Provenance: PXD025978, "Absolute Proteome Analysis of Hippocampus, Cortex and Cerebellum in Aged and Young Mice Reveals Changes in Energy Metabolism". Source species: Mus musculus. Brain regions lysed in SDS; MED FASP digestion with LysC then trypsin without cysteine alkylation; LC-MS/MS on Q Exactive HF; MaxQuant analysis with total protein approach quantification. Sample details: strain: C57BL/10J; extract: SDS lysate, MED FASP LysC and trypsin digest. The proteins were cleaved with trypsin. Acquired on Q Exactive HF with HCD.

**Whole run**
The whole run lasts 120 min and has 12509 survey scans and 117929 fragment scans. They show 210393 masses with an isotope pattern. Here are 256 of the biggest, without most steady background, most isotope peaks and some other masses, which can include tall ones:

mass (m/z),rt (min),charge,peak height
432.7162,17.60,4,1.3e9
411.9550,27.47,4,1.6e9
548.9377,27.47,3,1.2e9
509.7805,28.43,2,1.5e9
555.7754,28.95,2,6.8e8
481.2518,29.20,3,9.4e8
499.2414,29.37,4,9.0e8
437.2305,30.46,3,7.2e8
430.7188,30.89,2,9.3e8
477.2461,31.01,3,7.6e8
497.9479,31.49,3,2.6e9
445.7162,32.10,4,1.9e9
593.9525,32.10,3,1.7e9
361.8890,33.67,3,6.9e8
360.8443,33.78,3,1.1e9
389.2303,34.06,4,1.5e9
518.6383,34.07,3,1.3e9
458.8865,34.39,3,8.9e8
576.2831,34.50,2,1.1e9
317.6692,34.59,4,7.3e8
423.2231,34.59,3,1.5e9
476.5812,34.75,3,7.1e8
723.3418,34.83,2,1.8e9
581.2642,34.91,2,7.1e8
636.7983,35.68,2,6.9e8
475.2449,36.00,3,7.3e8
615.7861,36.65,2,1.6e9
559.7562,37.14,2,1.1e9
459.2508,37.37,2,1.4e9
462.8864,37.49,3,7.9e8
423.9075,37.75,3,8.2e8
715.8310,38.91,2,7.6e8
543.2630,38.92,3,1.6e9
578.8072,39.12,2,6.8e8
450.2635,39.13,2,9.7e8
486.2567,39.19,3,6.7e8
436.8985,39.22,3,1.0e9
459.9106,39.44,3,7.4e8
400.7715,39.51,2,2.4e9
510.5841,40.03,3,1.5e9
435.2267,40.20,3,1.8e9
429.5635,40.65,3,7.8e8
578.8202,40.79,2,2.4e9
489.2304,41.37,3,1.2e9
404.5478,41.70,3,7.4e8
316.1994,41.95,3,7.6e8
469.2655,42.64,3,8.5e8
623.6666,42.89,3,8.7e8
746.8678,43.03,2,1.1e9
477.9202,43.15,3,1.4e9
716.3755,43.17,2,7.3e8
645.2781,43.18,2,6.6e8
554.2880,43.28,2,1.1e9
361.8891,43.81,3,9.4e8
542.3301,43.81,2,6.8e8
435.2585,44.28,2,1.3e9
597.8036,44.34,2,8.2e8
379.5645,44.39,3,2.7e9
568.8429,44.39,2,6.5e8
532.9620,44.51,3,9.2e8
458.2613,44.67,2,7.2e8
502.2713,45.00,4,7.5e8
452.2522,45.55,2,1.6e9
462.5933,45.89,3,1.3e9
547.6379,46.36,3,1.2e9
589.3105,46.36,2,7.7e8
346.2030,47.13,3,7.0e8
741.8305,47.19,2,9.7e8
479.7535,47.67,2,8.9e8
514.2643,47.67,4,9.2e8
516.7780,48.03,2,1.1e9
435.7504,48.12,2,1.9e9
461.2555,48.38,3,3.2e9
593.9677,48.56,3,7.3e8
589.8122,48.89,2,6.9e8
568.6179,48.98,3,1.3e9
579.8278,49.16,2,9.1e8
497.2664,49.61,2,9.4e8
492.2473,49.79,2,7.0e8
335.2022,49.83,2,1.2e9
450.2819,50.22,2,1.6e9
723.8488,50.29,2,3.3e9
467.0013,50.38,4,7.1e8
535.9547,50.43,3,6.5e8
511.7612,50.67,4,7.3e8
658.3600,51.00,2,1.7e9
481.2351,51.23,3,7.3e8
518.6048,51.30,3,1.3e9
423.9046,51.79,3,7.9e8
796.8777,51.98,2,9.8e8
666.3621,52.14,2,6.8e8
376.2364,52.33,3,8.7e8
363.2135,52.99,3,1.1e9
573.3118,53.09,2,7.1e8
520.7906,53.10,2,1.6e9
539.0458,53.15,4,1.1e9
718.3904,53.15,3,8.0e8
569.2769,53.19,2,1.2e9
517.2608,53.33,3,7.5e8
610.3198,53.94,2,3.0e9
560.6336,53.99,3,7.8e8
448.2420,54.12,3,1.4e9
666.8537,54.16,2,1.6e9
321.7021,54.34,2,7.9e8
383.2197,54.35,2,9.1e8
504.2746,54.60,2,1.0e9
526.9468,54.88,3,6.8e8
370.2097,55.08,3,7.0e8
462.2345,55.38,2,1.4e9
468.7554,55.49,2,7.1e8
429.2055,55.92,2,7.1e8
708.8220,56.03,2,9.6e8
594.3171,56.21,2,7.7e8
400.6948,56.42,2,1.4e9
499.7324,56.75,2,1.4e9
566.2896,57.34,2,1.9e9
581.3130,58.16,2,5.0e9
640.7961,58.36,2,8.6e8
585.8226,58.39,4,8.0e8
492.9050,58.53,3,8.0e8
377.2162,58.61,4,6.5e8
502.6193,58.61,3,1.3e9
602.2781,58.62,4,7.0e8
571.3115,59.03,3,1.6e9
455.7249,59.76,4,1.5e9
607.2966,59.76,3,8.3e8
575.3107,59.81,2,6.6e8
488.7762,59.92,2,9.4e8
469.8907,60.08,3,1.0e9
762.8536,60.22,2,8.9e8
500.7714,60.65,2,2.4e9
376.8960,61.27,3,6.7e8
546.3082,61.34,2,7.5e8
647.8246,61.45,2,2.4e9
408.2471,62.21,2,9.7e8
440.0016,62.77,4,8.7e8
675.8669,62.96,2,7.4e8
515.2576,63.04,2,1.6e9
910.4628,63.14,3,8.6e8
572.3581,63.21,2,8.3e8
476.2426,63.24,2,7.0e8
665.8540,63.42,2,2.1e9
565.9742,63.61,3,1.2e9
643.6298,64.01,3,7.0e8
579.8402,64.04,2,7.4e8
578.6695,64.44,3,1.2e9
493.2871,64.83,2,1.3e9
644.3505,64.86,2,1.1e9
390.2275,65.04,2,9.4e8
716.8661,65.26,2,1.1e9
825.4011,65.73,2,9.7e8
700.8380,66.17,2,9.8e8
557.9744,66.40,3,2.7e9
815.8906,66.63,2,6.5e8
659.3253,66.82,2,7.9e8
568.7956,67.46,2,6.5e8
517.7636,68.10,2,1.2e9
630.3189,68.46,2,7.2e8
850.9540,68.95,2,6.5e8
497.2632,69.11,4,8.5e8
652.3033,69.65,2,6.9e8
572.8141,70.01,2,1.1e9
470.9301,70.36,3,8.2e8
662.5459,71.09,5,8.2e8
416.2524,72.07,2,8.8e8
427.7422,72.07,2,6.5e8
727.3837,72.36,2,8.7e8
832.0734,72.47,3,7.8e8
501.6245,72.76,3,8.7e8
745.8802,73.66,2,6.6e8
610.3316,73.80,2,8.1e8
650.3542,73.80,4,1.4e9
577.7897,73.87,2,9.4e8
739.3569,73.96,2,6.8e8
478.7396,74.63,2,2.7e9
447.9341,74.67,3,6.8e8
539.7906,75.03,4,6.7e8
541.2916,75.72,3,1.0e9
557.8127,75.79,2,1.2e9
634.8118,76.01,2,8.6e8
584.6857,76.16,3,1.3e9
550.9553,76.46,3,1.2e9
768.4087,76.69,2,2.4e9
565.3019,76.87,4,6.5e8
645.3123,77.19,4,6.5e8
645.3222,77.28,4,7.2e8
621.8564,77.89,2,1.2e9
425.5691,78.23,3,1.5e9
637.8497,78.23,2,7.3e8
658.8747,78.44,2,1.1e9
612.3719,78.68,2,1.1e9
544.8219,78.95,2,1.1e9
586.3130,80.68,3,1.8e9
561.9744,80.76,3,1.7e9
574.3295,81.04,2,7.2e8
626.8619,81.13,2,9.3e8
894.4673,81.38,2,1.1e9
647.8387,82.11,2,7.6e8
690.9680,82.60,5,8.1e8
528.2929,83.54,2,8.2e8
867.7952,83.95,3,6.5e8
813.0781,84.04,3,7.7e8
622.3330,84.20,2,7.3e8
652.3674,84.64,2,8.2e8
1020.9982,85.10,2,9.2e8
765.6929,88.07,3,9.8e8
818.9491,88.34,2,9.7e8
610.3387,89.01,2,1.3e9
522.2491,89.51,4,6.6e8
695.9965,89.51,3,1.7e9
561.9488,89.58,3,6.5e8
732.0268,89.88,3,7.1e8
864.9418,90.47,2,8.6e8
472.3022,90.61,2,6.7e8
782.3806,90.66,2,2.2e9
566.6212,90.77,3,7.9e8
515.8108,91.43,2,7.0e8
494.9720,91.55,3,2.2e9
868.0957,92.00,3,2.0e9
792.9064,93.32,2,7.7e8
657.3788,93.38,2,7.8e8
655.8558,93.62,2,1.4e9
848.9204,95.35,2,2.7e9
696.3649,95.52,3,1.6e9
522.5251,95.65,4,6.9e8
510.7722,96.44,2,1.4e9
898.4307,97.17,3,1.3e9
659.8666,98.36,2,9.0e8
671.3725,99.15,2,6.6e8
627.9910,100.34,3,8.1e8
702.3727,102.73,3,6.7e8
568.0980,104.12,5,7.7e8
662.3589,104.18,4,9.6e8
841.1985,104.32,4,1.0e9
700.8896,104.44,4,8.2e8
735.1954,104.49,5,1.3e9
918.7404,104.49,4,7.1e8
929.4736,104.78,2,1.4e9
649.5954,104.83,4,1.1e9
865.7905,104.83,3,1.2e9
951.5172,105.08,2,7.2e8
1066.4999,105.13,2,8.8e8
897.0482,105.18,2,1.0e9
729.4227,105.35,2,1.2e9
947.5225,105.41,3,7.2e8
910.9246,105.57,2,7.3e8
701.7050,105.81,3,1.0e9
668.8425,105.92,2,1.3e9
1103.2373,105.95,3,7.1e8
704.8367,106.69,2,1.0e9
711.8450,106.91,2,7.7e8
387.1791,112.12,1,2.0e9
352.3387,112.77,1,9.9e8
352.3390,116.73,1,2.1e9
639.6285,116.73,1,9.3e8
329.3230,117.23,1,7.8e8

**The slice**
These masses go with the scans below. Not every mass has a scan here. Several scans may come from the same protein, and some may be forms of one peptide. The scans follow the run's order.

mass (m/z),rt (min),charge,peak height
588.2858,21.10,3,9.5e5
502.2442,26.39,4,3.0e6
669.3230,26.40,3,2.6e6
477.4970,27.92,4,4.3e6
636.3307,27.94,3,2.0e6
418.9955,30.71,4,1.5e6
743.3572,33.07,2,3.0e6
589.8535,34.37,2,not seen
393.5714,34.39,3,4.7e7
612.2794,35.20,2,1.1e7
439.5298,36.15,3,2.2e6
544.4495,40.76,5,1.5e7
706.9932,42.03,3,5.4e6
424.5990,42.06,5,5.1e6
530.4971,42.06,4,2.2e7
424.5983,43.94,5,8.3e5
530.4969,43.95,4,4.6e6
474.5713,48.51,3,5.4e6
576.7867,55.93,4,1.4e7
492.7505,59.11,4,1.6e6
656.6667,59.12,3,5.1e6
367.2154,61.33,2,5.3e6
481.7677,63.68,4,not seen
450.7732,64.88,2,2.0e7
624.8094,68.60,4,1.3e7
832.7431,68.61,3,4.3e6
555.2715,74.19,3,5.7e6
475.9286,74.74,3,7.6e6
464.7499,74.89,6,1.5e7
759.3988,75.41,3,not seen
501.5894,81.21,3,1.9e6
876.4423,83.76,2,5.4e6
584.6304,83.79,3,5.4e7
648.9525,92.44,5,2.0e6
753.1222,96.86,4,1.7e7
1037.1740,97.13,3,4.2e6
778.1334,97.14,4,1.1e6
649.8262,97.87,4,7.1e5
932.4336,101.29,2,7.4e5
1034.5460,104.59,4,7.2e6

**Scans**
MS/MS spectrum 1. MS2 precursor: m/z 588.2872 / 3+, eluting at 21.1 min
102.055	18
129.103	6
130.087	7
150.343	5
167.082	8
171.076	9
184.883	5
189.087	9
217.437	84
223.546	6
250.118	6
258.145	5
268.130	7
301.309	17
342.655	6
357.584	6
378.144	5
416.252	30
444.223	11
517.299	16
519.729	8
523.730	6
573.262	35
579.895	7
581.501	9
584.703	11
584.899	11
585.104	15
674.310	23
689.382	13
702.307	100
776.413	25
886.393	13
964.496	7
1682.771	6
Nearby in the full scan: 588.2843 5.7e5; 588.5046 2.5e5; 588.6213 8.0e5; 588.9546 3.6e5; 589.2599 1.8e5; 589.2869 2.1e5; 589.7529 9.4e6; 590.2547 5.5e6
Peak annotations:
702.31 → b6+
573.26 → b5+
416.25 → y4+
776.41 → y8+
674.31 → b13++
102.06 → immonium E
517.30 → y5+
886.39 → b8+
689.38 → y7+
444.22 → b4+
189.09 → int. ST
171.08 → int. ST-H2O
130.09 → y1-NH3+
964.50 → y10+
342.66 → b6-H2O++
129.10 → y1-H2O+
Best hit: RSAEEEPSTSTATPTAK
Match confidence: firm, 99%
Source protein: RING-type E3 ubiquitin-protein ligase PPIL2 (Ppil2, Q9D787)

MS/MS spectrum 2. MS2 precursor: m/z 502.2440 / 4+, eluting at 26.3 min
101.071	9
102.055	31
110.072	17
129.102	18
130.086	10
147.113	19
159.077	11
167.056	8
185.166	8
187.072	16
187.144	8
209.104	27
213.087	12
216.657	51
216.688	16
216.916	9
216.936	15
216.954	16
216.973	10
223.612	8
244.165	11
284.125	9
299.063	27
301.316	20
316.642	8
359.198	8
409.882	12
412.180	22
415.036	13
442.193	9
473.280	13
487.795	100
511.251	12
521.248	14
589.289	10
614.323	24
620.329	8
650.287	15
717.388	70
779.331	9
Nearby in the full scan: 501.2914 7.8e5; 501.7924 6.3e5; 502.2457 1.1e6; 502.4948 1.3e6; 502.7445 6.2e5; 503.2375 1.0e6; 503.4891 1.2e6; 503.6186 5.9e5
Peak annotations:
717.39 → y6+
102.06 → immonium E
209.10 → b2+
614.32 → y11++
412.18 → int. PDAQ
147.11 → y1+
129.10 → y1-H2O+
110.07 → immonium H
650.29 → b7+
521.25 → b6+
409.88 → y11+++
511.25 → int. PDAQV
130.09 → y1-NH3+
442.19 → int. PGTGE
779.33 → b8+
101.07 → immonium Q
284.13 → int. PDA
620.33 → y5+
359.20 → y6++
316.64 → b7-H2O++
223.61 → b5-H2O++
Best hit: HAPGTGEEPDAQVPTSERK
Match confidence: good, 90%
Source protein: Immunoglobulin superfamily containing leucine-rich repeat protein 2 (Islr2, Q5RKR3)

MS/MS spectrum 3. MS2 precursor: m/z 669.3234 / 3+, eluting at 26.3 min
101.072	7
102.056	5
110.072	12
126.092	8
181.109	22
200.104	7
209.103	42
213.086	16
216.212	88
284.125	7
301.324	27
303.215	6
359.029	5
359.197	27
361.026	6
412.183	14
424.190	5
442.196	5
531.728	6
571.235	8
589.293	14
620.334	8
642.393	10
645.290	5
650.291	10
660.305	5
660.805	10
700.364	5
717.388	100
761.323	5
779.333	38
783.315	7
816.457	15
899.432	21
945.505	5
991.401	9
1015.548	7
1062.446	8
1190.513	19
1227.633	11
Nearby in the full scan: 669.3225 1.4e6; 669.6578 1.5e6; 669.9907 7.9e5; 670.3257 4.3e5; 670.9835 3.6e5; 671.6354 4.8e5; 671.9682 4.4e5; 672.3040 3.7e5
The same neutral mass as scan 2, in a different charge state and at about the same time. Shared peaks include that scan's b2+, b7+, b8+, y5+, y6+ and y6++.
Peak annotations:
717.39 → y6+
209.10 → b2+
779.33 → b8+
359.20 → y6++
181.11 → a2+
899.43 → y17++
1190.51 → b12+
213.09 → int. PD
816.46 → y7+
412.18 → int. PDAQ
110.07 → immonium H
1227.63 → y11+
650.29 → b7+
991.40 → b10+
571.24 → int. PGTGEE
1062.45 → b11+
620.33 → y5+
101.07 → immonium Q
1015.55 → y9+
284.13 → int. PDA
200.10 → int. AQ
531.73 → b11++
303.22 → y2+
761.32 → b8-H2O+
102.06 → immonium E
645.29 → b13++
700.36 → y6-NH3+
442.20 → int. PGTGE
Best hit: HAPGTGEEPDAQVPTSERK
Match confidence: firm, 99%
Source protein: Immunoglobulin superfamily containing leucine-rich repeat protein 2 (Islr2, Q5RKR3)

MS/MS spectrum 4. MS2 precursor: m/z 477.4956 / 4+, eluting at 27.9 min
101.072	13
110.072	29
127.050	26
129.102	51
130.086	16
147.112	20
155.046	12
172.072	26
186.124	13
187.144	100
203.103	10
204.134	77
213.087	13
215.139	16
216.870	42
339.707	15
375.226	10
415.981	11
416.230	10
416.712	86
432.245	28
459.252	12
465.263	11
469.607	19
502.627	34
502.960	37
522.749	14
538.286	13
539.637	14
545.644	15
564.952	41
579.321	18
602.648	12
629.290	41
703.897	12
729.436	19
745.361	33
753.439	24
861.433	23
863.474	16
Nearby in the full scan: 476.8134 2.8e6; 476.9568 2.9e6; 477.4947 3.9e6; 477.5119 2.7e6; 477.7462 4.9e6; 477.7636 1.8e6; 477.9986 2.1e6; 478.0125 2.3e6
Peak annotations:
187.14 → a2+
416.71 → y7++
204.13 → y2+
129.10 → y1-H2O+
564.95 → y15+++
110.07 → immonium H
432.25 → b8++
147.11 → y1+
863.47 → b8+
215.14 → b2+
130.09 → y1-NH3+
339.71 → b6++
522.75 → y9++
538.29 → b10++
213.09 → int. PD
186.12 → y2-H2O+
602.65 → y16+++
375.23 → b7++
Best hit: TLLRHGANPDLRDEDGK
Match confidence: good, 90%
Source protein: E3 ubiquitin-protein ligase HECTD1 (Hectd1, Q69ZR2)

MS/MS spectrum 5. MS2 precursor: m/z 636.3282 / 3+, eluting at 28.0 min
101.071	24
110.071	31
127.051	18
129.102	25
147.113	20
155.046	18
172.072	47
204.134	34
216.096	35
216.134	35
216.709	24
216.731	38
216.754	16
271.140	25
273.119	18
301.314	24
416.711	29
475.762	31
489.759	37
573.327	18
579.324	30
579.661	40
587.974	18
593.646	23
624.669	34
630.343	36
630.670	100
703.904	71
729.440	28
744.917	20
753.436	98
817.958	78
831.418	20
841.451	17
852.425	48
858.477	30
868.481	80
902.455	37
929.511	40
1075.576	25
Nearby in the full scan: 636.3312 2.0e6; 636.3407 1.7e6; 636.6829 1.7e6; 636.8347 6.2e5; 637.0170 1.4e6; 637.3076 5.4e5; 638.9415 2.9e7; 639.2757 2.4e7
Same neutral mass as scan 4, in a different charge state and at about the same time. The peaks in common include scan 4's y1+, y2+ and y7++.
Peak annotations:
852.43 → b15++
204.13 → y2+
110.07 → immonium H
416.71 → y7++
129.10 → y1-H2O+
147.11 → y1+
Best hit: TLLRHGANPDLRDEDGK
Match confidence: tentative, 60%
Source protein: E3 ubiquitin-protein ligase HECTD1 (Hectd1, Q69ZR2), if the peptide is right
Probable co-eluting peptide: GNTEVARIHAENAIRQK, 3+, precursor 636.35. Ions: b2+ 172.07, b3+ 273.12, y6+ 729.44, b8+ 841.45, y7+ 858.48, y8+ 929.51

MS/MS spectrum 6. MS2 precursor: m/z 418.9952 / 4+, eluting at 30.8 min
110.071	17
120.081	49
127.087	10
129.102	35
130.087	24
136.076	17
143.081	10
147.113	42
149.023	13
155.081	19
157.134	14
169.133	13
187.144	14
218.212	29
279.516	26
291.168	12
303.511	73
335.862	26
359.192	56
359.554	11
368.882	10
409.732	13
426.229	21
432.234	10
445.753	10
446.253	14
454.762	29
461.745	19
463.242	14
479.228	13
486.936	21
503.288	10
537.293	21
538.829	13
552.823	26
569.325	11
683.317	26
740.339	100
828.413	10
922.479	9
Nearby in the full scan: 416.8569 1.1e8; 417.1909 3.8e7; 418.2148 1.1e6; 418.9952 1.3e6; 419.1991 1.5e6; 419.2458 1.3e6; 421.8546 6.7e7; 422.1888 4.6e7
Peak annotations:
303.51 → b7+++
359.19 → y3+
147.11 → y1+
129.10 → y1-H2O+
454.76 → b7++
552.82 → b9++
335.86 → b8+++
130.09 → y1-NH3+
446.25 → b7-NH3++
569.33 → y5+
445.75 → b7-H2O++
127.09 → b2-NH3++
368.88 → b9+++
432.23 → y8-NH3++
503.29 → b8++
Best hit: LRRRPNDPVPIPDK
Match confidence: good, 90%
Source protein: Sin3 histone deacetylase corepressor complex component SDS3 (Suds3, Q8BR65)

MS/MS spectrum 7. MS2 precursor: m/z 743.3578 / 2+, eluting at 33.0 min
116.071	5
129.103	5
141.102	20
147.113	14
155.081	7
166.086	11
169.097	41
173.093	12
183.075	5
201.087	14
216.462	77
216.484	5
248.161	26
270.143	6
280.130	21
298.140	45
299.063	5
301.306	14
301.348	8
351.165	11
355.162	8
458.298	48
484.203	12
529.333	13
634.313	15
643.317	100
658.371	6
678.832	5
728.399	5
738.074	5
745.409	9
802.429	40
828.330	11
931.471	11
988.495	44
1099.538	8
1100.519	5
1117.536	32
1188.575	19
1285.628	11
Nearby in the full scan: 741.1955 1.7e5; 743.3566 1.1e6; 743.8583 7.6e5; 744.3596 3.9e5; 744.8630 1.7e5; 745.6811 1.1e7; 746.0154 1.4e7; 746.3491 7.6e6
Peak annotations:
643.32 → y13++
458.30 → y4+
298.14 → b3+
988.50 → y10+
169.10 → int. AP
802.43 → y8+
1117.54 → y11+
248.16 → y2+
280.13 → b3-H2O+
141.10 → int. AP-CO
1188.58 → y12+
634.31 → y13-H2O++
147.11 → y1+
201.09 → b2+
529.33 → y5+
484.20 → int. PAEGE
173.09 → a2+
1285.63 → y13+
931.47 → y9+
351.17 → b4-H2O+
828.33 → b9+
745.41 → y7+
355.16 → int. PAEG
658.37 → y6+
270.14 → a3+
183.08 → b2-H2O+
678.83 → y14++
129.10 → y1-H2O+
1100.52 → y11-NH3+
Best hit: EAPAEGEGSEAPITK
Match confidence: firm, 99%
Source protein: SH3 and PX domain-containing protein 2A (Sh3pxd2a, O89032)

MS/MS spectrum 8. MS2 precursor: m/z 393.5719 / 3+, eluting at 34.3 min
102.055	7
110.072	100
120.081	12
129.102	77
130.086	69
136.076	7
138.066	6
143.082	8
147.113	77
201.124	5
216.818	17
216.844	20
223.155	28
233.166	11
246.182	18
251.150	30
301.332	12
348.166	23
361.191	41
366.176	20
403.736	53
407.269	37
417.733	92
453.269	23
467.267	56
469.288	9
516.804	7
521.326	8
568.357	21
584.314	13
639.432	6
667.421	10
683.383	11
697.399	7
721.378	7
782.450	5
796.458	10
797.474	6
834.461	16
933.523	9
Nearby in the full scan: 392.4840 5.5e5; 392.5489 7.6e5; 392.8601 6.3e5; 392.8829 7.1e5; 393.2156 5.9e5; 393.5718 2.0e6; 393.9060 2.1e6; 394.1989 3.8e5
Peak annotations:
110.07 → immonium H
417.73 → b7++
147.11 → y1+
129.10 → y1-H2O+
130.09 → y1-NH3+
467.27 → b8++
361.19 → b6++
407.27 → y7++
251.15 → b2+
223.16 → a2+
348.17 → b3-H2O+
366.18 → b3+
246.18 → y2+
834.46 → b7+
469.29 → int. ARQI
933.52 → b8+
521.33 → y9++
721.38 → b6+
516.80 → b9++
Best hit: HLDARQIVVK
Match confidence: firm, 99%
Source protein: DnaJ homolog subfamily A member 2 (Dnaja2, Q9QYJ0)

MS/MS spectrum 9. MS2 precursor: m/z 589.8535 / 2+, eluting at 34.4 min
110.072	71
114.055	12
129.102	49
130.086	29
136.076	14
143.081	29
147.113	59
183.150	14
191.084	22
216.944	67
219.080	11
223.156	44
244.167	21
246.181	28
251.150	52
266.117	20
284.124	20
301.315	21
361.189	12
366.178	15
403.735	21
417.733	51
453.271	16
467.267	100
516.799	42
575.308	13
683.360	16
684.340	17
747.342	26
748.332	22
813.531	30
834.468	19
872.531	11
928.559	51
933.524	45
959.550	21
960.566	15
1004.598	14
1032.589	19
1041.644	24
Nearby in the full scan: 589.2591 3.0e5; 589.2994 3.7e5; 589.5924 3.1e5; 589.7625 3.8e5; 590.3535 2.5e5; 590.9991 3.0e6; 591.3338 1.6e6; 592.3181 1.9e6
Same neutral mass as scan 8, in a different charge state and at about the same time. The peaks in common include that scan's b6++, b7+, b7++, b8+, b8++, b9++, y1+ and y2+.
Peak annotations:
467.27 → b8++
110.07 → immonium H
147.11 → y1+
251.15 → b2+
417.73 → b7++
928.56 → y8+
129.10 → y1-H2O+
933.52 → b8+
223.16 → a2+
516.80 → b9++
813.53 → y7+
130.09 → y1-NH3+
246.18 → y2+
1041.64 → y9+
1032.59 → b9+
834.47 → b7+
366.18 → b3+
1004.60 → a9+
575.31 → b5-H2O+
361.19 → b6++
Best hit: HLDARQIVVK
Match confidence: firm, 99%
Source protein: DnaJ homolog subfamily A member 2 (Dnaja2, Q9QYJ0)

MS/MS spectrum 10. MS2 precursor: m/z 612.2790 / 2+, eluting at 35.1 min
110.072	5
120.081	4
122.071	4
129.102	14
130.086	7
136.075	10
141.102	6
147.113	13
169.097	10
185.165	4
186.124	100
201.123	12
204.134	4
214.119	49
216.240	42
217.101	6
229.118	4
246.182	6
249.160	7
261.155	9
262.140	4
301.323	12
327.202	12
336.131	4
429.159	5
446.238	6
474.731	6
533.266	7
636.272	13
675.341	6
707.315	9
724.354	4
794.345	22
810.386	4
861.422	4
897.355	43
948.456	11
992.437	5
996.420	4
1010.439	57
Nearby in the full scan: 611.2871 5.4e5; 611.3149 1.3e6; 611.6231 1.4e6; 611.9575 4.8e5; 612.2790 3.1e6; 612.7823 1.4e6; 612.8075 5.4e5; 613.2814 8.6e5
Peak annotations:
186.12 → a2+
1010.44 → y11+
214.12 → b2+
897.36 → y10+
794.35 → y9+
129.10 → y1-H2O+
636.27 → y7+
147.11 → y1+
327.20 → b3+
707.32 → y8+
261.16 → y3+
130.09 → y1-NH3+
533.27 → y6+
217.10 → int. LC
446.24 → y5+
992.44 → y11-H2O+
204.13 → y2+
Best hit: NVLCSACSGQGGK
Match confidence: firm, 99%
Source protein: DnaJ homolog subfamily A member 2 (Dnaja2, Q9QYJ0)

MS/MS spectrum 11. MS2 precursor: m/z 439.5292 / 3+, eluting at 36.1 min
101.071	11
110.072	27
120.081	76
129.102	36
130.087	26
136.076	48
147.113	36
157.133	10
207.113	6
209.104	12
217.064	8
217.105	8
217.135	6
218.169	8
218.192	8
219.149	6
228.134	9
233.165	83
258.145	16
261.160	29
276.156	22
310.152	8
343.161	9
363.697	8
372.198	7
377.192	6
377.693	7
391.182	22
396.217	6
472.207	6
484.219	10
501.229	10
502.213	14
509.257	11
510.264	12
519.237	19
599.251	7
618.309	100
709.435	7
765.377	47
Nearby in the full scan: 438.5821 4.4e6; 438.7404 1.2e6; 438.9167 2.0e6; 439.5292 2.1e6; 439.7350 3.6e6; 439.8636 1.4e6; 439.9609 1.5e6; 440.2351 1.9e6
Peak annotations:
120.08 → immonium F
136.08 → immonium Y
147.11 → y1+
129.10 → y1-H2O+
110.07 → immonium H
130.09 → y1-NH3+
101.07 → immonium Q
484.22 → y4+
599.25 → y5+
207.11 → a2+
Best hit: YAHQFADCAYK
Match confidence: good, 90%
Source protein: Immunoglobulin superfamily containing leucine-rich repeat protein 2 (Islr2, Q5RKR3)

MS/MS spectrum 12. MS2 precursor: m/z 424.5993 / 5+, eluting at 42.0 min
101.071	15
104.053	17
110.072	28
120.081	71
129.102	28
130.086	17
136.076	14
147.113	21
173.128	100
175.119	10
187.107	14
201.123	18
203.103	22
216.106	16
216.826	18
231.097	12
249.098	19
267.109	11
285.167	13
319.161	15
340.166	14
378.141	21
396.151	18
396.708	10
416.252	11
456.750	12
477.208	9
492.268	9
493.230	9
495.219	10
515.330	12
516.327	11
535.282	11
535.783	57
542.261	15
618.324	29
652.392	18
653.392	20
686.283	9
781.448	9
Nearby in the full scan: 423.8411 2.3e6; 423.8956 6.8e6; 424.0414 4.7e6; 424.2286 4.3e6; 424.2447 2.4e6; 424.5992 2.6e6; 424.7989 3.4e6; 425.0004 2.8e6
Peak annotations:
120.08 → immonium F
110.07 → immonium H
129.10 → y1-H2O+
147.11 → y1+
378.14 → b3-H2O+
249.10 → b2-H2O+
396.15 → b3+
130.09 → y1-NH3+
104.05 → immonium M
542.26 → y4+
101.07 → immonium Q
136.08 → immonium Y
340.17 → y5++
267.11 → b2+
495.22 → b4+
396.71 → y6++
493.23 → y12+++
477.21 → b4-H2O+
Best hit: EHEVFQRDGNDLHMTYK
Match confidence: firm, 99%
Source protein: DnaJ homolog subfamily A member 2 (Dnaja2, Q9QYJ0)

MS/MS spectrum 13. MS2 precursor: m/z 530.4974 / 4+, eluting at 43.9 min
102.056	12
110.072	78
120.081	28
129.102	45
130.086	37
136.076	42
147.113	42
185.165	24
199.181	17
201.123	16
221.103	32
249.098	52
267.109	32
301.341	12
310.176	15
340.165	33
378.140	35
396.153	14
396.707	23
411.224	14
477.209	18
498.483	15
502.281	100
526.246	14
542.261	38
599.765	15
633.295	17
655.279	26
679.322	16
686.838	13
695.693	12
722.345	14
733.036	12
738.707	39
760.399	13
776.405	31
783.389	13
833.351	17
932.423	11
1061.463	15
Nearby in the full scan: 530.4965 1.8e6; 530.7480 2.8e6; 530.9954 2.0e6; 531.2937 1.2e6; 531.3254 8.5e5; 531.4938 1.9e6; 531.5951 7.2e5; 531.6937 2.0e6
The same neutral mass as scan 12, in a different charge state, but 2 min later. The peaks in common include that scan's b2+, b3+, y1+, y4+, y5++ and y6++.
Peak annotations:
110.07 → immonium H
249.10 → b2-H2O+
129.10 → y1-H2O+
136.08 → immonium Y
147.11 → y1+
542.26 → y4+
130.09 → y1-NH3+
378.14 → b3-H2O+
340.17 → y5++
267.11 → b2+
120.08 → immonium F
655.28 → b11-H2O++
396.71 → y6++
477.21 → b4-H2O+
679.32 → y5+
310.18 → y2+
1061.46 → y9-NH3+
396.15 → b3+
526.25 → parent-NH3++++
411.22 → y3+
102.06 → a1+
Best hit: EHEVFQRDGNDLHMTYK
Match confidence: firm, 99%
Source protein: DnaJ homolog subfamily A member 2 (Dnaja2, Q9QYJ0)

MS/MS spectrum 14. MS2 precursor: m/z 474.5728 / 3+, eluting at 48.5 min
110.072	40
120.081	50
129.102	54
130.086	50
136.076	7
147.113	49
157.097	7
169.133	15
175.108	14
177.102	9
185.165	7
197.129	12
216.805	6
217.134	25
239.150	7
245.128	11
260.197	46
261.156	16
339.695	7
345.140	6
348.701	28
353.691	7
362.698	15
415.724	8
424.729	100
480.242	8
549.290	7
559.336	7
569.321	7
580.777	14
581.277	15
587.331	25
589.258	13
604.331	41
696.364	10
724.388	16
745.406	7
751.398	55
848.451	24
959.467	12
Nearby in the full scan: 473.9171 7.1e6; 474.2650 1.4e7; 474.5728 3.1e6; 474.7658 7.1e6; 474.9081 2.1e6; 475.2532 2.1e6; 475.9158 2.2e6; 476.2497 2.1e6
Peak annotations:
129.10 → y1-H2O+
120.08 → immonium F
130.09 → y1-NH3+
147.11 → y1+
261.16 → y2+
581.28 → b9++
175.11 → a2+
959.47 → y7+
136.08 → immonium Y
Best hit: TTFLYRYTDNK
Match confidence: good, 90%
Source protein: Ras-related protein Rab-27B (Rab27b, Q99P58)

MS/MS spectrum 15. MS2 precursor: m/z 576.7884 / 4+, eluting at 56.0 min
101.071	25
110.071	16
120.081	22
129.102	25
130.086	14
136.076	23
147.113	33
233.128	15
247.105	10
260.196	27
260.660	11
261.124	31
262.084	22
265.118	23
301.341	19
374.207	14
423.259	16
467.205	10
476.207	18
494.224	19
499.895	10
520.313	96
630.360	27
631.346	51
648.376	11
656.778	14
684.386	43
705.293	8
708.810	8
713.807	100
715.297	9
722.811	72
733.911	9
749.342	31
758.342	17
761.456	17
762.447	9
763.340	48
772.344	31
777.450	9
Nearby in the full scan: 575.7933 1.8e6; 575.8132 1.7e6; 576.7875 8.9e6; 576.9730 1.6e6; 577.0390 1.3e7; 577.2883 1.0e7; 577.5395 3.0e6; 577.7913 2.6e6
Peak annotations:
713.81 → b12-H2O++
520.31 → y4+
722.81 → b12++
631.35 → y5-NH3+
763.34 → b13-H2O++
147.11 → y1+
772.34 → b13++
261.12 → int. PY
260.20 → y2+
129.10 → y1-H2O+
101.07 → immonium Q
136.08 → immonium Y
265.12 → a2+
120.08 → immonium F
761.46 → y6+
423.26 → y3+
110.07 → immonium H
233.13 → int. PY-CO
374.21 → int. PYL
656.78 → b11-H2O++
130.09 → y1-NH3+
648.38 → y5+
260.66 → y4++
705.29 → b5+
Best hit: EYFQHARTHCGNVLQPYLK
Match confidence: good, 90%
Source protein: Phytanoyl-CoA hydroxylase-interacting protein (Phyhip, Q8K0S0)

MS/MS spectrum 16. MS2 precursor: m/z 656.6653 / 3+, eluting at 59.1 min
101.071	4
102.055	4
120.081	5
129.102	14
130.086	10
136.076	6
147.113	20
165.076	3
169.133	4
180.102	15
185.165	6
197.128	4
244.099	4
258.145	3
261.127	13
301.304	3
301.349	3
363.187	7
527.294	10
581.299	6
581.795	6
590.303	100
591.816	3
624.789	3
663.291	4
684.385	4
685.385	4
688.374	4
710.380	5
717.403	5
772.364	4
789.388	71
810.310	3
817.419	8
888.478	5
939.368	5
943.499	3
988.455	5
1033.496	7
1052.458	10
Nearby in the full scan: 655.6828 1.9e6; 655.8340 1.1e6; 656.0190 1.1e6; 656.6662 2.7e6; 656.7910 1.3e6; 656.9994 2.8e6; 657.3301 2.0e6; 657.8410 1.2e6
Peak annotations:
590.30 → y10++
789.39 → b7+
147.11 → y1+
129.10 → y1-H2O+
527.29 → b5+
130.09 → y1-NH3+
363.19 → y3+
581.80 → y10-NH3++
136.08 → immonium Y
581.30 → y10-H2O++
120.08 → immonium F
772.36 → b7-NH3+
102.06 → immonium E
688.37 → int. PRASYL
258.15 → y2-H2O+
Best hit: RIAADFDPRASYLESEK
Match confidence: good, 90%
Source protein: Immunoglobulin superfamily containing leucine-rich repeat protein 2 (Islr2, Q5RKR3)

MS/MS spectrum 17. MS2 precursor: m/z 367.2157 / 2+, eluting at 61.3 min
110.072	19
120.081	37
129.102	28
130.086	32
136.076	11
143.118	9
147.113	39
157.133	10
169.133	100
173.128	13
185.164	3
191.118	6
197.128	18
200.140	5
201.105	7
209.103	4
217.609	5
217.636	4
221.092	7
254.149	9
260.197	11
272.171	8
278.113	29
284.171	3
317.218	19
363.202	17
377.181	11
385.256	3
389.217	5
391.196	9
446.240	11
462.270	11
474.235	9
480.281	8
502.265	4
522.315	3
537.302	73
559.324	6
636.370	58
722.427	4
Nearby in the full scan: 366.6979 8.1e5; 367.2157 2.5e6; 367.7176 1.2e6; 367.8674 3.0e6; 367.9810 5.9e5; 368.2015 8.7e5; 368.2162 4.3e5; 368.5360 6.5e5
Peak annotations: nothing assigned
Best hit: no reliable match

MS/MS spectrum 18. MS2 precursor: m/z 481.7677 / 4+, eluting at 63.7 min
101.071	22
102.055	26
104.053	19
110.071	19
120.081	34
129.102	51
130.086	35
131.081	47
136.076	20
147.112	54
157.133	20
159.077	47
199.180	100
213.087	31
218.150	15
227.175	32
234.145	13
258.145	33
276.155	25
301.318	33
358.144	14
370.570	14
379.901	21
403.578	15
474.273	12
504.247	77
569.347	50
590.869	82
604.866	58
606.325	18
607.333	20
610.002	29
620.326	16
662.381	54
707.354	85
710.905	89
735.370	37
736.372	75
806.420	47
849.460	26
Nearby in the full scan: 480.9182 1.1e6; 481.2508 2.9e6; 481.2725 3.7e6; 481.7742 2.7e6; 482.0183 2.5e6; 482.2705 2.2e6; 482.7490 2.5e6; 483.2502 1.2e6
Peak annotations:
710.91 → b12++
504.25 → y4+
604.87 → b10++
147.11 → y1+
129.10 → y1-H2O+
569.35 → b9++
130.09 → y1-NH3+
258.15 → y2-H2O+
102.06 → immonium E
276.16 → y2+
101.07 → immonium Q
379.90 → b9+++
136.08 → immonium Y
104.05 → immonium M
403.58 → b10+++
358.14 → int. PME
474.27 → b12+++
Best hit: PYRLILRPQAPDPMEK
Match confidence: good, 90%
Source protein: Immunoglobulin superfamily containing leucine-rich repeat protein 2 (Islr2, Q5RKR3)

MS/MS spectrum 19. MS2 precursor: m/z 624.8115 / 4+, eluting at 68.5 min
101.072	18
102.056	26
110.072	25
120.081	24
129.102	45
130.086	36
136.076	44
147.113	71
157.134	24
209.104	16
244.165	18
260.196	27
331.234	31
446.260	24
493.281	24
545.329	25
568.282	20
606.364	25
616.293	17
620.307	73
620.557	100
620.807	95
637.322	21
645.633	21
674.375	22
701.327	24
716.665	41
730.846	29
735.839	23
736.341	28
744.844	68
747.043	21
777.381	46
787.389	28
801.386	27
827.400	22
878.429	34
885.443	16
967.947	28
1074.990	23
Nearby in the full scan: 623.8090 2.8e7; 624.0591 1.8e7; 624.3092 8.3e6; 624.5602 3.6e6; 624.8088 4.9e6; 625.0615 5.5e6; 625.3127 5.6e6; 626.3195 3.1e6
Peak annotations:
620.56 → parent-NH3++++
620.81 → parent-NH3++++ 13C
620.31 → parent-H2O++++
147.11 → y1+
744.84 → b12-NH3++
777.38 → y7+
129.10 → y1-H2O+
136.08 → immonium Y
130.09 → y1-NH3+
878.43 → y8+
331.23 → y3+
260.20 → y2+
801.39 → b13-NH3++
102.06 → immonium E
545.33 → y5+
446.26 → y4+
701.33 → b11-NH3++
1074.99 → b18-NH3++
674.38 → y6+
747.04 → y19+++
101.07 → a1+
Best hit: QESNEYRRQVQSLTCEVDALK
Match confidence: good, 90%
Source protein: Vimentin (Vim, P20152)

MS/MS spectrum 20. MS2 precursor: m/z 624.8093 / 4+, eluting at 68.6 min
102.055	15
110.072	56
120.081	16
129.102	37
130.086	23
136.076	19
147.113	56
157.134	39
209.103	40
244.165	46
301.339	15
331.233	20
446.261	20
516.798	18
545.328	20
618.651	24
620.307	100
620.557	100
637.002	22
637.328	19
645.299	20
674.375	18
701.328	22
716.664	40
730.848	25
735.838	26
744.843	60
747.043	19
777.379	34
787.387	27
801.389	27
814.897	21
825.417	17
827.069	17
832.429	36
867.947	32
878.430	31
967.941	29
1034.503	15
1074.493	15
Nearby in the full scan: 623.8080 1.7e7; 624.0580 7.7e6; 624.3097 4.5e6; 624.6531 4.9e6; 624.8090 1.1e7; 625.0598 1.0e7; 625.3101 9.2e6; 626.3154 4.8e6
The same precursor as scan 19 and at about the same time. The peaks in common include scan 19's y1+, y3+, y4+, y5+, y6+, y7+, y8+ and y19+++.
Peak annotations:
620.31 → parent-H2O++++
620.56 → parent-NH3++++
744.84 → b12-NH3++
147.11 → y1+
129.10 → y1-H2O+
777.38 → y7+
878.43 → y8+
967.94 → b16-NH3++
801.39 → b13-NH3++
130.09 → y1-NH3+
701.33 → b11-NH3++
637.00 → y16+++
331.23 → y3+
446.26 → y4+
545.33 → y5+
136.08 → immonium Y
747.04 → y19+++
674.38 → y6+
1074.49 → b18-H2O++
102.06 → immonium E
Best hit: QESNEYRRQVQSLTCEVDALK
Match confidence: good, 90%
Source protein: Vimentin (Vim, P20152)

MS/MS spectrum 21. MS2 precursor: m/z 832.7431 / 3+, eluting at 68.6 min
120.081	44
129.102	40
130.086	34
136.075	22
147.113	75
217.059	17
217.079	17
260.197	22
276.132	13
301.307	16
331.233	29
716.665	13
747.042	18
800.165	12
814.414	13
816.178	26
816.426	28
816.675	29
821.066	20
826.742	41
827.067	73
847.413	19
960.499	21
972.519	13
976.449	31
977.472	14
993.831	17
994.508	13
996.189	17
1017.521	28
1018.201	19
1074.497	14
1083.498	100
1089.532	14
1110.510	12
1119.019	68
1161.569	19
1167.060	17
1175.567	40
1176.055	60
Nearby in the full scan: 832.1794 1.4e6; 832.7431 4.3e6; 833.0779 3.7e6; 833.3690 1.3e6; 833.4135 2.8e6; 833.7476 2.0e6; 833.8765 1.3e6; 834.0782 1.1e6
The same neutral mass as scan 20, in a different charge state and at about the same time. Recurring here: that scan's y1+, y3+ and y19+++.
Peak annotations:
1083.50 → b18++
147.11 → y1+
827.07 → parent-NH3+++
1119.02 → b19++
826.74 → parent-H2O+++
1175.57 → b20++
129.10 → y1-H2O+
130.09 → y1-NH3+
976.45 → b16++
331.23 → y3+
260.20 → y2+
136.08 → immonium Y
747.04 → y19+++
1074.50 → b18-H2O++
1110.51 → b19-NH3++
Best hit: QESNEYRRQVQSLTCEVDALK
Match confidence: tentative, 60%
Source protein: Vimentin (Vim, P20152), if the peptide is right

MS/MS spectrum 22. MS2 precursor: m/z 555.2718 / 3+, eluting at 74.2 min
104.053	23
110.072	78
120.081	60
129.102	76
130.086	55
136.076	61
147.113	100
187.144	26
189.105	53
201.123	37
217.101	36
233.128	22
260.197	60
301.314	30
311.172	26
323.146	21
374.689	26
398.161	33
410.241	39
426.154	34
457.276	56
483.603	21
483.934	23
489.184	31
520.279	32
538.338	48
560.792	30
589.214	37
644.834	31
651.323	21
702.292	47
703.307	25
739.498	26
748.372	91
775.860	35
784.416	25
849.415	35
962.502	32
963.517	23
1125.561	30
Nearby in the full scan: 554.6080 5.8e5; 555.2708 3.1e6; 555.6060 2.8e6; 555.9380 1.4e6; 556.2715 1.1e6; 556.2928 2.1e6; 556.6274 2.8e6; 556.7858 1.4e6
Peak annotations:
147.11 → y1+
748.37 → y6+
110.07 → immonium H
129.10 → y1-H2O+
136.08 → immonium Y
260.20 → y2+
130.09 → y1-NH3+
189.11 → a2+
217.10 → b2+
849.42 → y7+
775.86 → y13++
426.15 → int. CANH
962.50 → y8+
520.28 → y4+
489.18 → int. PMME
1125.56 → y9+
374.69 → y6++
104.05 → immonium M
651.32 → y5+
323.15 → int. ANH
Best hit: ICANHYITPMMELK
Match confidence: firm, 99%
Source protein: Ran-specific GTPase-activating protein (Ranbp1, P34022)

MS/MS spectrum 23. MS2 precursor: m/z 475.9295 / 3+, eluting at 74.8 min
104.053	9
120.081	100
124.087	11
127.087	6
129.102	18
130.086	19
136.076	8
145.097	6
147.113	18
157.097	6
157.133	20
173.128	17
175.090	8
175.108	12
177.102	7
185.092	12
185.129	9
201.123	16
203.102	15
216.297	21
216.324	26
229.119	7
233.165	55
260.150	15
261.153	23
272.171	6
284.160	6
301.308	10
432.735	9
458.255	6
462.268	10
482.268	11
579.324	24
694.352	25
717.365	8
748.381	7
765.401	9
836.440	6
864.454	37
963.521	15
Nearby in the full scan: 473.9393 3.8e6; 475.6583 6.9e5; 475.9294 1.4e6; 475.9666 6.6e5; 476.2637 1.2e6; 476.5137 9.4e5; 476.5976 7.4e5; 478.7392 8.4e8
Peak annotations:
120.08 → immonium F
233.17 → a2+
864.45 → y7+
694.35 → y5+
579.32 → y4+
130.09 → y1-NH3+
129.10 → y1-H2O+
147.11 → y1+
173.13 → int. TV-CO
201.12 → int. TV
963.52 → y8+
203.10 → int. TT
175.11 → int. TT-CO
185.09 → int. TT-H2O
482.27 → y8++
432.74 → y7++
229.12 → int. ID
157.10 → int. VG
Best hit: FITTVGIDFREK
Match confidence: good, 90%
Source protein: Ras-related protein Rab-27B (Rab27b, Q99P58) (or a close relative)

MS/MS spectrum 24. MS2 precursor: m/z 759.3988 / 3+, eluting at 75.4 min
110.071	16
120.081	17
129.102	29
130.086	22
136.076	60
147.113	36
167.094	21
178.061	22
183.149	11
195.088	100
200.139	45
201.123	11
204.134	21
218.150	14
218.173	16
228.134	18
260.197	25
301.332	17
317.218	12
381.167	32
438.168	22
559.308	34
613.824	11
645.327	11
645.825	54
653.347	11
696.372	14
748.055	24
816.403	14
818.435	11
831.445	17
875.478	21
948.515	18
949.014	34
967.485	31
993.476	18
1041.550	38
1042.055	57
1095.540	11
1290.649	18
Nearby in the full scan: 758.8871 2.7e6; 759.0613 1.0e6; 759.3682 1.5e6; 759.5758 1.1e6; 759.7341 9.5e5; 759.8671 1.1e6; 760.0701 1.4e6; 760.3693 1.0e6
Peak annotations:
195.09 → b2+
136.08 → immonium Y
1042.06 → y18++ 13C
200.14 → int. VQ-CO
1041.55 → y18++
147.11 → y1+
949.01 → y17++ 13C
381.17 → b3+
129.10 → y1-H2O+
130.09 → y1-NH3+
167.09 → a2+
228.13 → int. VQ
948.52 → y17++
120.08 → immonium F
110.07 → immonium H
816.40 → b14++
317.22 → y3+
818.44 → y15++
201.12 → y4-NH3++
Best hit: GHWFLSPRTEYSVAVQTAVK
Match confidence: good, 85%
Source protein: Phytanoyl-CoA hydroxylase-interacting protein (Phyhip, Q8K0S0)

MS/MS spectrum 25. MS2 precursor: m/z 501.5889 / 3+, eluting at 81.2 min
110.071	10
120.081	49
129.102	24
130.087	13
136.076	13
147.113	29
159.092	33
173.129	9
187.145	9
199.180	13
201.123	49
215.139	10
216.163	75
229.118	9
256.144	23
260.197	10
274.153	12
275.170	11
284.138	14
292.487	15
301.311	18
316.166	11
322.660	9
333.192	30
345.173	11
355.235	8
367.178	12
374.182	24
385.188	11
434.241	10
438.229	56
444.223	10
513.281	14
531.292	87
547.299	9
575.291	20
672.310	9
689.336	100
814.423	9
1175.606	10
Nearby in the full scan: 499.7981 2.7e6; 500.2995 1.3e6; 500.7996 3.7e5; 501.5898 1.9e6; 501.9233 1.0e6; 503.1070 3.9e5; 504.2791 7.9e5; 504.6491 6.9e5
Peak annotations:
689.34 → b6+
531.29 → y4+
120.08 → immonium F
159.09 → immonium W
333.19 → y2+
147.11 → y1+
129.10 → y1-H2O+
256.14 → int. PW-CO
575.29 → b5+
513.28 → y4-H2O+
284.14 → int. PW
130.09 → y1-NH3+
345.17 → b6++
316.17 → y2-NH3+
385.19 → b7-NH3++
434.24 → y3+
547.30 → a5+
672.31 → b6-NH3+
814.42 → y6+
Best hit: DGRFVNPWPTWK
Match confidence: firm, 99%
Source protein: N-acyl-phosphatidylethanolamine-hydrolyzing phospholipase D (Napepld, Q8BH82)

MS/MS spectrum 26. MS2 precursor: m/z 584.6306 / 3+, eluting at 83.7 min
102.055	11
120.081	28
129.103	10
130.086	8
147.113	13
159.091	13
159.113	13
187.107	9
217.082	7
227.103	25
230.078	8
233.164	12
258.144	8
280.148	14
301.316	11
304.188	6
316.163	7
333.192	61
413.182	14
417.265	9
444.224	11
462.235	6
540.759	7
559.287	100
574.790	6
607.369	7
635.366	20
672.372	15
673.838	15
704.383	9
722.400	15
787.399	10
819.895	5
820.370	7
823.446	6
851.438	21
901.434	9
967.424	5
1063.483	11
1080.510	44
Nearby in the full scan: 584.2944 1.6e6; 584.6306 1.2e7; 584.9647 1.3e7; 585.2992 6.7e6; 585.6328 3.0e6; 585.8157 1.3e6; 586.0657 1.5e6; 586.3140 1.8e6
Peak annotations:
559.29 → y4+
333.19 → y2+
1080.51 → b9+
120.08 → immonium F
227.10 → int. PE
851.44 → b7+
635.37 → b5+
672.37 → y5+
722.40 → b6+
280.15 → y4++
413.18 → int. PEW
147.11 → y1+
159.09 → immonium W
233.16 → a2+
444.22 → y3-H2O+
102.06 → immonium E
1063.48 → b9-NH3+
787.40 → y6+
129.10 → y1-H2O+
704.38 → b6-H2O+
417.27 → b3+
901.43 → y7+
230.08 → int. ND
130.09 → y1-NH3+
217.08 → int. SE
540.76 → b9++
316.16 → y2-NH3+
607.37 → a5+
462.24 → y3+
823.45 → a7+
819.90 → y13++
Best hit: LFRFASENDLPEWK
Match confidence: firm, 99%
Source protein: Ran-specific GTPase-activating protein (Ranbp1, P34022)

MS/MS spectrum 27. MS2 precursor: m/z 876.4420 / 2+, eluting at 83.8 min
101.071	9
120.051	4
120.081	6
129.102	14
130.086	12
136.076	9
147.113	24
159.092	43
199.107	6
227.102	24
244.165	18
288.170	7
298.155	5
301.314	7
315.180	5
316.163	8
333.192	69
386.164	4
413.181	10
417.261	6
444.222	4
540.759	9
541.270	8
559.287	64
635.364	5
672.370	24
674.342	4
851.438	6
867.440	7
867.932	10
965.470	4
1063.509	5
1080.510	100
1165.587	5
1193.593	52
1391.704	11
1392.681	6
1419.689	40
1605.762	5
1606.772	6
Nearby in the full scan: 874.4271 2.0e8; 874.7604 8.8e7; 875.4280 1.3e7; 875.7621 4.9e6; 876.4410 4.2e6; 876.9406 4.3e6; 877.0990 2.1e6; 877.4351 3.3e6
The same neutral mass as scan 26, at another charge and at about the same time. The peaks in common include that scan's b5+, b7+, b9+, b9++, y1+, y2+, y4+ and y5+.
Peak annotations:
1080.51 → b9+
333.19 → y2+
559.29 → y4+
1193.59 → b10+
159.09 → immonium W
1419.69 → b12+
227.10 → int. PE
147.11 → y1+
672.37 → y5+
129.10 → y1-H2O+
130.09 → y1-NH3+
413.18 → int. PEW
867.93 → parent-NH3++
540.76 → b9++
316.16 → y2-NH3+
867.44 → parent-H2O++
1606.77 → b13+ 13C
199.11 → int. PE-CO
417.26 → b3+
120.08 → immonium F
851.44 → b7+
1605.76 → b13+
315.18 → y2-H2O+
635.36 → b5+
444.22 → y3-H2O+
Best hit: LFRFASENDLPEWK
Match confidence: firm, 99%
Source protein: Ran-specific GTPase-activating protein (Ranbp1, P34022)

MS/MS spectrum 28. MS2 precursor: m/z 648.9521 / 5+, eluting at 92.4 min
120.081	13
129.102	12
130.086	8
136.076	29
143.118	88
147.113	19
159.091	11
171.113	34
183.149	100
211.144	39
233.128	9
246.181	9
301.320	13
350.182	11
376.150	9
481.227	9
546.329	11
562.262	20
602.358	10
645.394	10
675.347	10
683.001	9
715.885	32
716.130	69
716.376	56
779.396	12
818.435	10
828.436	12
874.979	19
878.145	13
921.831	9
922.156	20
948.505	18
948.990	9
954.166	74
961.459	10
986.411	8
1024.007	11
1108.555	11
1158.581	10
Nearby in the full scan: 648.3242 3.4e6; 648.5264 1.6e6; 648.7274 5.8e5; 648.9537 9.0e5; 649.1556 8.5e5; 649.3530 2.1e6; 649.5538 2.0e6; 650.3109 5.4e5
Compared with scan 24, the neutral mass is about 964.55 Da heavier. Recurring here: scan 24's y1+, y15++ and y17++.
Peak annotations:
183.15 → int. PL-CO
143.12 → a2+
954.17 → y25+++
211.14 → int. PL
171.11 → b2+
136.08 → immonium Y
147.11 → y1+
874.98 → y16++
948.51 → y17++
120.08 → immonium F
878.15 → y23+++
129.10 → y1-H2O+
159.09 → immonium W
546.33 → y5+
818.44 → y15++
645.39 → y6+
246.18 → y2+
921.83 → y24+++
130.09 → y1-NH3+
Best hit: AVPLPMTVRGHWFLSPRTEYSVAVQTAVK
Match confidence: good, 90%
Source protein: Phytanoyl-CoA hydroxylase-interacting protein (Phyhip, Q8K0S0)

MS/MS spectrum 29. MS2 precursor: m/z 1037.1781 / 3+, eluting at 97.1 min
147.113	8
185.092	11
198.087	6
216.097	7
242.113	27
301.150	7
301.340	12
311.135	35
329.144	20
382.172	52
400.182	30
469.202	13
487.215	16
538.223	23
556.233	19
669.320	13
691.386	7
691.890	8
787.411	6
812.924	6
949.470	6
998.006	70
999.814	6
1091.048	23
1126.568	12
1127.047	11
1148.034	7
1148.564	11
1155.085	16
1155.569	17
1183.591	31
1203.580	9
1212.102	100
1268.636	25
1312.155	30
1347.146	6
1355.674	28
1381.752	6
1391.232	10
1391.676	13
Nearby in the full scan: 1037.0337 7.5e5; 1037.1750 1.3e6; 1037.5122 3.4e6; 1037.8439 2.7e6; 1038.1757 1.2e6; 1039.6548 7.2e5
Peak annotations:
1212.10 → y23++
998.01 → y18++
382.17 → b5-H2O+
311.14 → b4-H2O+
1183.59 → y22++
400.18 → b5+
1312.16 → y25++
1355.67 → y26++
242.11 → b3+
1268.64 → y24++
1091.05 → y19++
329.14 → b4+
556.23 → b7-H2O+
1155.09 → y21++
487.22 → b6+
669.32 → b8-H2O+
469.20 → b6-H2O+
1126.57 → y20++
185.09 → b2+
1203.58 → y23-NH3++
691.89 → y11++ 13C
147.11 → y1+
216.10 → int. AGS
691.39 → y11++
301.15 → a4+
198.09 → int. AGS-H2O
812.92 → y14++
1347.15 → y26-NH3++
1381.75 → y11+
949.47 → y17++
Best hit: (+42.01)-AAGSASSLGGGAWPGSEAGDFLARYRQVSNK
Match confidence: firm, 99%
Source protein: 40-kDa huntingtin-associated protein (F8a1, Q00558)

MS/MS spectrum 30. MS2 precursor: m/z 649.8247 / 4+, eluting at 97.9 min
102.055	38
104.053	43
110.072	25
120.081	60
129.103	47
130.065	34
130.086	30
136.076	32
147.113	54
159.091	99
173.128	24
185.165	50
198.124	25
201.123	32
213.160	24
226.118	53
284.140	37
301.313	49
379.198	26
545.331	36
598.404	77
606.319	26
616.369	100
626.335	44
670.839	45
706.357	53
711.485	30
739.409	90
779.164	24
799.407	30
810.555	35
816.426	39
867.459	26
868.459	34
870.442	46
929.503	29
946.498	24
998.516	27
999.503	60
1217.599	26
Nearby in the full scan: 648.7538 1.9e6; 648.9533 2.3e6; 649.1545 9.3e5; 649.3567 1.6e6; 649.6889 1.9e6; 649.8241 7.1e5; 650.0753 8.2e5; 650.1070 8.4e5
Peak annotations:
159.09 → immonium W
739.41 → b7+
999.50 → b9+
147.11 → y1+
706.36 → y12++
129.10 → y1-H2O+
870.44 → b8+
670.84 → y11++
104.05 → immonium M
102.06 → immonium E
799.41 → y13++
130.09 → y1-NH3+
998.52 → y8+
606.32 → y10++
110.07 → immonium H
Best hit: VPRGESLMEWAENVMQIHADRK
Match confidence: good, 90%
Source protein: E3 ubiquitin-protein ligase HECTD1 (Hectd1, Q69ZR2)

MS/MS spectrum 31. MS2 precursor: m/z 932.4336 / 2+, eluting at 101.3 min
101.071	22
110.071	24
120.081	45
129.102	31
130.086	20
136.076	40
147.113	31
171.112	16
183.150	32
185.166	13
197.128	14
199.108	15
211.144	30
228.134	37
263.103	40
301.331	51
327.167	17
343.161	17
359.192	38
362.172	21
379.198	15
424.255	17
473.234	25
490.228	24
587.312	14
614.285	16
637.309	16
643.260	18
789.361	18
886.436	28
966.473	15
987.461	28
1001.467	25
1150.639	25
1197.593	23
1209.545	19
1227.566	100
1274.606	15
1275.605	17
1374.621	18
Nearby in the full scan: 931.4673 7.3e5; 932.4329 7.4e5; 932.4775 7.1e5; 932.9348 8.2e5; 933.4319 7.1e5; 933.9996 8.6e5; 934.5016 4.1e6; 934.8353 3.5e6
Peak annotations:
1227.57 → y10+
120.08 → immonium F
263.10 → b2+
359.19 → y3+
228.13 → int. VQ
147.11 → y1+
129.10 → y1-H2O+
886.44 → y7+
473.23 → y4+
1001.47 → y8+
490.23 → b4+
101.07 → immonium Q
362.17 → b3+
130.09 → y1-NH3+
1209.55 → y10-H2O+
1374.62 → y11+
343.16 → int. DVQ
614.29 → y10++
637.31 → b5+
Best hit: FDVQFPEN(+0.98)NWINPDK
Match confidence: good, 90%
Other contenders: FDVQFPENN(+0.98)WINPDK (speculative, 5%)
Too few site-determining ions to place the modification firmly.
Source protein: DnaJ homolog subfamily A member 2 (Dnaja2, Q9QYJ0)

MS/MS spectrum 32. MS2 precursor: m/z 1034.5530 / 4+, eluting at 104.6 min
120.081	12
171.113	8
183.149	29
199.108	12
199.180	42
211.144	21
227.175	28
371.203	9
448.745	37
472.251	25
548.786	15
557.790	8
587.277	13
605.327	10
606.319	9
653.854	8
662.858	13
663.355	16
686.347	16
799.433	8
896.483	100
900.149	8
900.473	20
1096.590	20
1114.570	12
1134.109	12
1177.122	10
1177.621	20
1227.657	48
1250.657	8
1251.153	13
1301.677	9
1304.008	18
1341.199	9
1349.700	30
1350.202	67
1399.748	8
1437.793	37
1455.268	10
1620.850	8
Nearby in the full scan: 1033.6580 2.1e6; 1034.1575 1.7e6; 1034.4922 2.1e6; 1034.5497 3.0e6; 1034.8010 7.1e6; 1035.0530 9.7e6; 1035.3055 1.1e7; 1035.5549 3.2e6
Peak annotations:
896.48 → y8+
1350.20 → y24++ 13C
1227.66 → b11+
199.18 → a2+
448.75 → y8++
1437.79 → b13+
1349.70 → y24++
183.15 → int. LP-CO
227.18 → b2+
472.25 → y4+
211.14 → int. LP
1177.62 → y21++ 13C
1096.59 → y10+
663.36 → b12++ 13C
686.35 → y6+
548.79 → b10-H2O++
587.28 → y5+
1251.15 → y22++ 13C
662.86 → b12++
1114.57 → b10+
120.08 → immonium F
199.11 → int. PT
605.33 → b11-H2O++
1177.12 → y21++
371.20 → y3+
1341.20 → y24-NH3++
557.79 → b10++
171.11 → int. PT-CO
1250.66 → y22++
653.85 → b12-H2O++
799.43 → y7+
Best hit: LLEGEESRISLPLPTFSSLNLRETNLESLPLVDTHSK
Match confidence: good, 90%
Source protein: Vimentin (Vim, P20152)

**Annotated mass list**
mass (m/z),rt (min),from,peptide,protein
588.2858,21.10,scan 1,RSAEEEPSTSTATPTAK,Ppil2
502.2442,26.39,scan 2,HAPGTGEEPDAQVPTSERK,Islr2
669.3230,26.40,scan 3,HAPGTGEEPDAQVPTSERK,Islr2
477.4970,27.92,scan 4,TLLRHGANPDLRDEDGK,Hectd1
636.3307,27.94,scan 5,TLLRHGANPDLRDEDGK (uncertain),"Hectd1, if the peptide is right"
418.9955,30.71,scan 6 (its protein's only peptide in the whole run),LRRRPNDPVPIPDK,Suds3 (rests on one peptide)
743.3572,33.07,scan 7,EAPAEGEGSEAPITK,Sh3pxd2a
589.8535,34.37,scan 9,HLDARQIVVK,Dnaja2
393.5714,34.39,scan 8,HLDARQIVVK,Dnaja2
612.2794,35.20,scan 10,NVLCSACSGQGGK,Dnaja2
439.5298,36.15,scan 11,YAHQFADCAYK,Islr2
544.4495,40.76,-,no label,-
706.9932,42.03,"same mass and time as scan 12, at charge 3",EHEVFQRDGNDLHMTYK,Dnaja2
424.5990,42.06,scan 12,EHEVFQRDGNDLHMTYK,Dnaja2
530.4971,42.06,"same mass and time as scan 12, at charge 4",EHEVFQRDGNDLHMTYK,Dnaja2
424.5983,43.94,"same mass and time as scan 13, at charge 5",EHEVFQRDGNDLHMTYK,Dnaja2
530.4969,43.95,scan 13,EHEVFQRDGNDLHMTYK,Dnaja2
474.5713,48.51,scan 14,TTFLYRYTDNK,Rab27b
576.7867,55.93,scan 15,EYFQHARTHCGNVLQPYLK,Phyhip
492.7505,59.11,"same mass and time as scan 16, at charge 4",RIAADFDPRASYLESEK,Islr2
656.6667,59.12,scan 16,RIAADFDPRASYLESEK,Islr2
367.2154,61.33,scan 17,no label,-
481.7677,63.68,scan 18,PYRLILRPQAPDPMEK,Islr2
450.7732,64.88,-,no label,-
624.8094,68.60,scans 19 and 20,QESNEYRRQVQSLTCEVDALK,Vim
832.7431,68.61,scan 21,QESNEYRRQVQSLTCEVDALK (uncertain),"Vim, if the peptide is right"
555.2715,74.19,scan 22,ICANHYITPMMELK,Ranbp1
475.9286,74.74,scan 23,FITTVGIDFREK,Rab27b (or a close relative)
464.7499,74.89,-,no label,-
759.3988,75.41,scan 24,GHWFLSPRTEYSVAVQTAVK,Phyhip
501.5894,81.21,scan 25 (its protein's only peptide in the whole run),DGRFVNPWPTWK,Napepld (rests on one peptide)
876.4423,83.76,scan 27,LFRFASENDLPEWK,Ranbp1
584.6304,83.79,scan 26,LFRFASENDLPEWK,Ranbp1
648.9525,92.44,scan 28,AVPLPMTVRGHWFLSPRTEYSVAVQTAVK,Phyhip
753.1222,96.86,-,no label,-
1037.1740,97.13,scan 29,(+42.01)-AAGSASSLGGGAWPGSEAGDFLARYRQVSNK,F8a1
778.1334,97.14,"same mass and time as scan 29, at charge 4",(+42.01)-AAGSASSLGGGAWPGSEAGDFLARYRQVSNK,F8a1
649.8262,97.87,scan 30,VPRGESLMEWAENVMQIHADRK,Hectd1
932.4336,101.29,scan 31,FDVQFPEN(+0.98)NWINPDK (site uncertain),Dnaja2
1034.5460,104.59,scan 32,LLEGEESRISLPLPTFSSLNLRETNLESLPLVDTHSK,Vim

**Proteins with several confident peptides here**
- Scans 2, 3, 11, 16 and 18: 4 peptides of Immunoglobulin superfamily containing leucine-rich repeat protein 2 (Islr2, Q5RKR3). These scans cover residues 30-40, 381-399 and 624-656 of its 745 residues.
- Scans 4 and 30: 2 peptides of E3 ubiquitin-protein ligase HECTD1 (Hectd1, Q69ZR2). These scans cover residues 446-462 and 2140-2161 of its 2618 residues. Scan 5 may belong here too.
- Scans 8, 9, 10, 12, 13 and 31: 4 peptides of DnaJ homolog subfamily A member 2 (Dnaja2, Q9QYJ0). These scans cover residues 140-152, 256-272, 288-297 and 333-347 of its 412 residues.
- Scans 14 and 23: 2 peptides of Ras-related protein Rab-27B (Rab27b, Q99P58). These scans cover residues 23-33 and 38-49 of its 218 residues. 1 of the peptides could also come from a close relative.
- Scans 15, 24 and 28: 3 peptides of Phytanoyl-CoA hydroxylase-interacting protein (Phyhip, Q8K0S0). These scans cover residues 65-93 and 147-165 of its 330 residues.
- Scans 19, 20 and 32: 2 peptides of Vimentin (Vim, P20152). These scans cover residues 314-334 and 403-439 of its 466 residues. Scan 21 may belong here too.
- Scans 22, 26 and 27: 2 peptides of Ran-specific GTPase-activating protein (Ranbp1, P34022). These scans cover residues 55-68 and 98-111 of its 203 residues.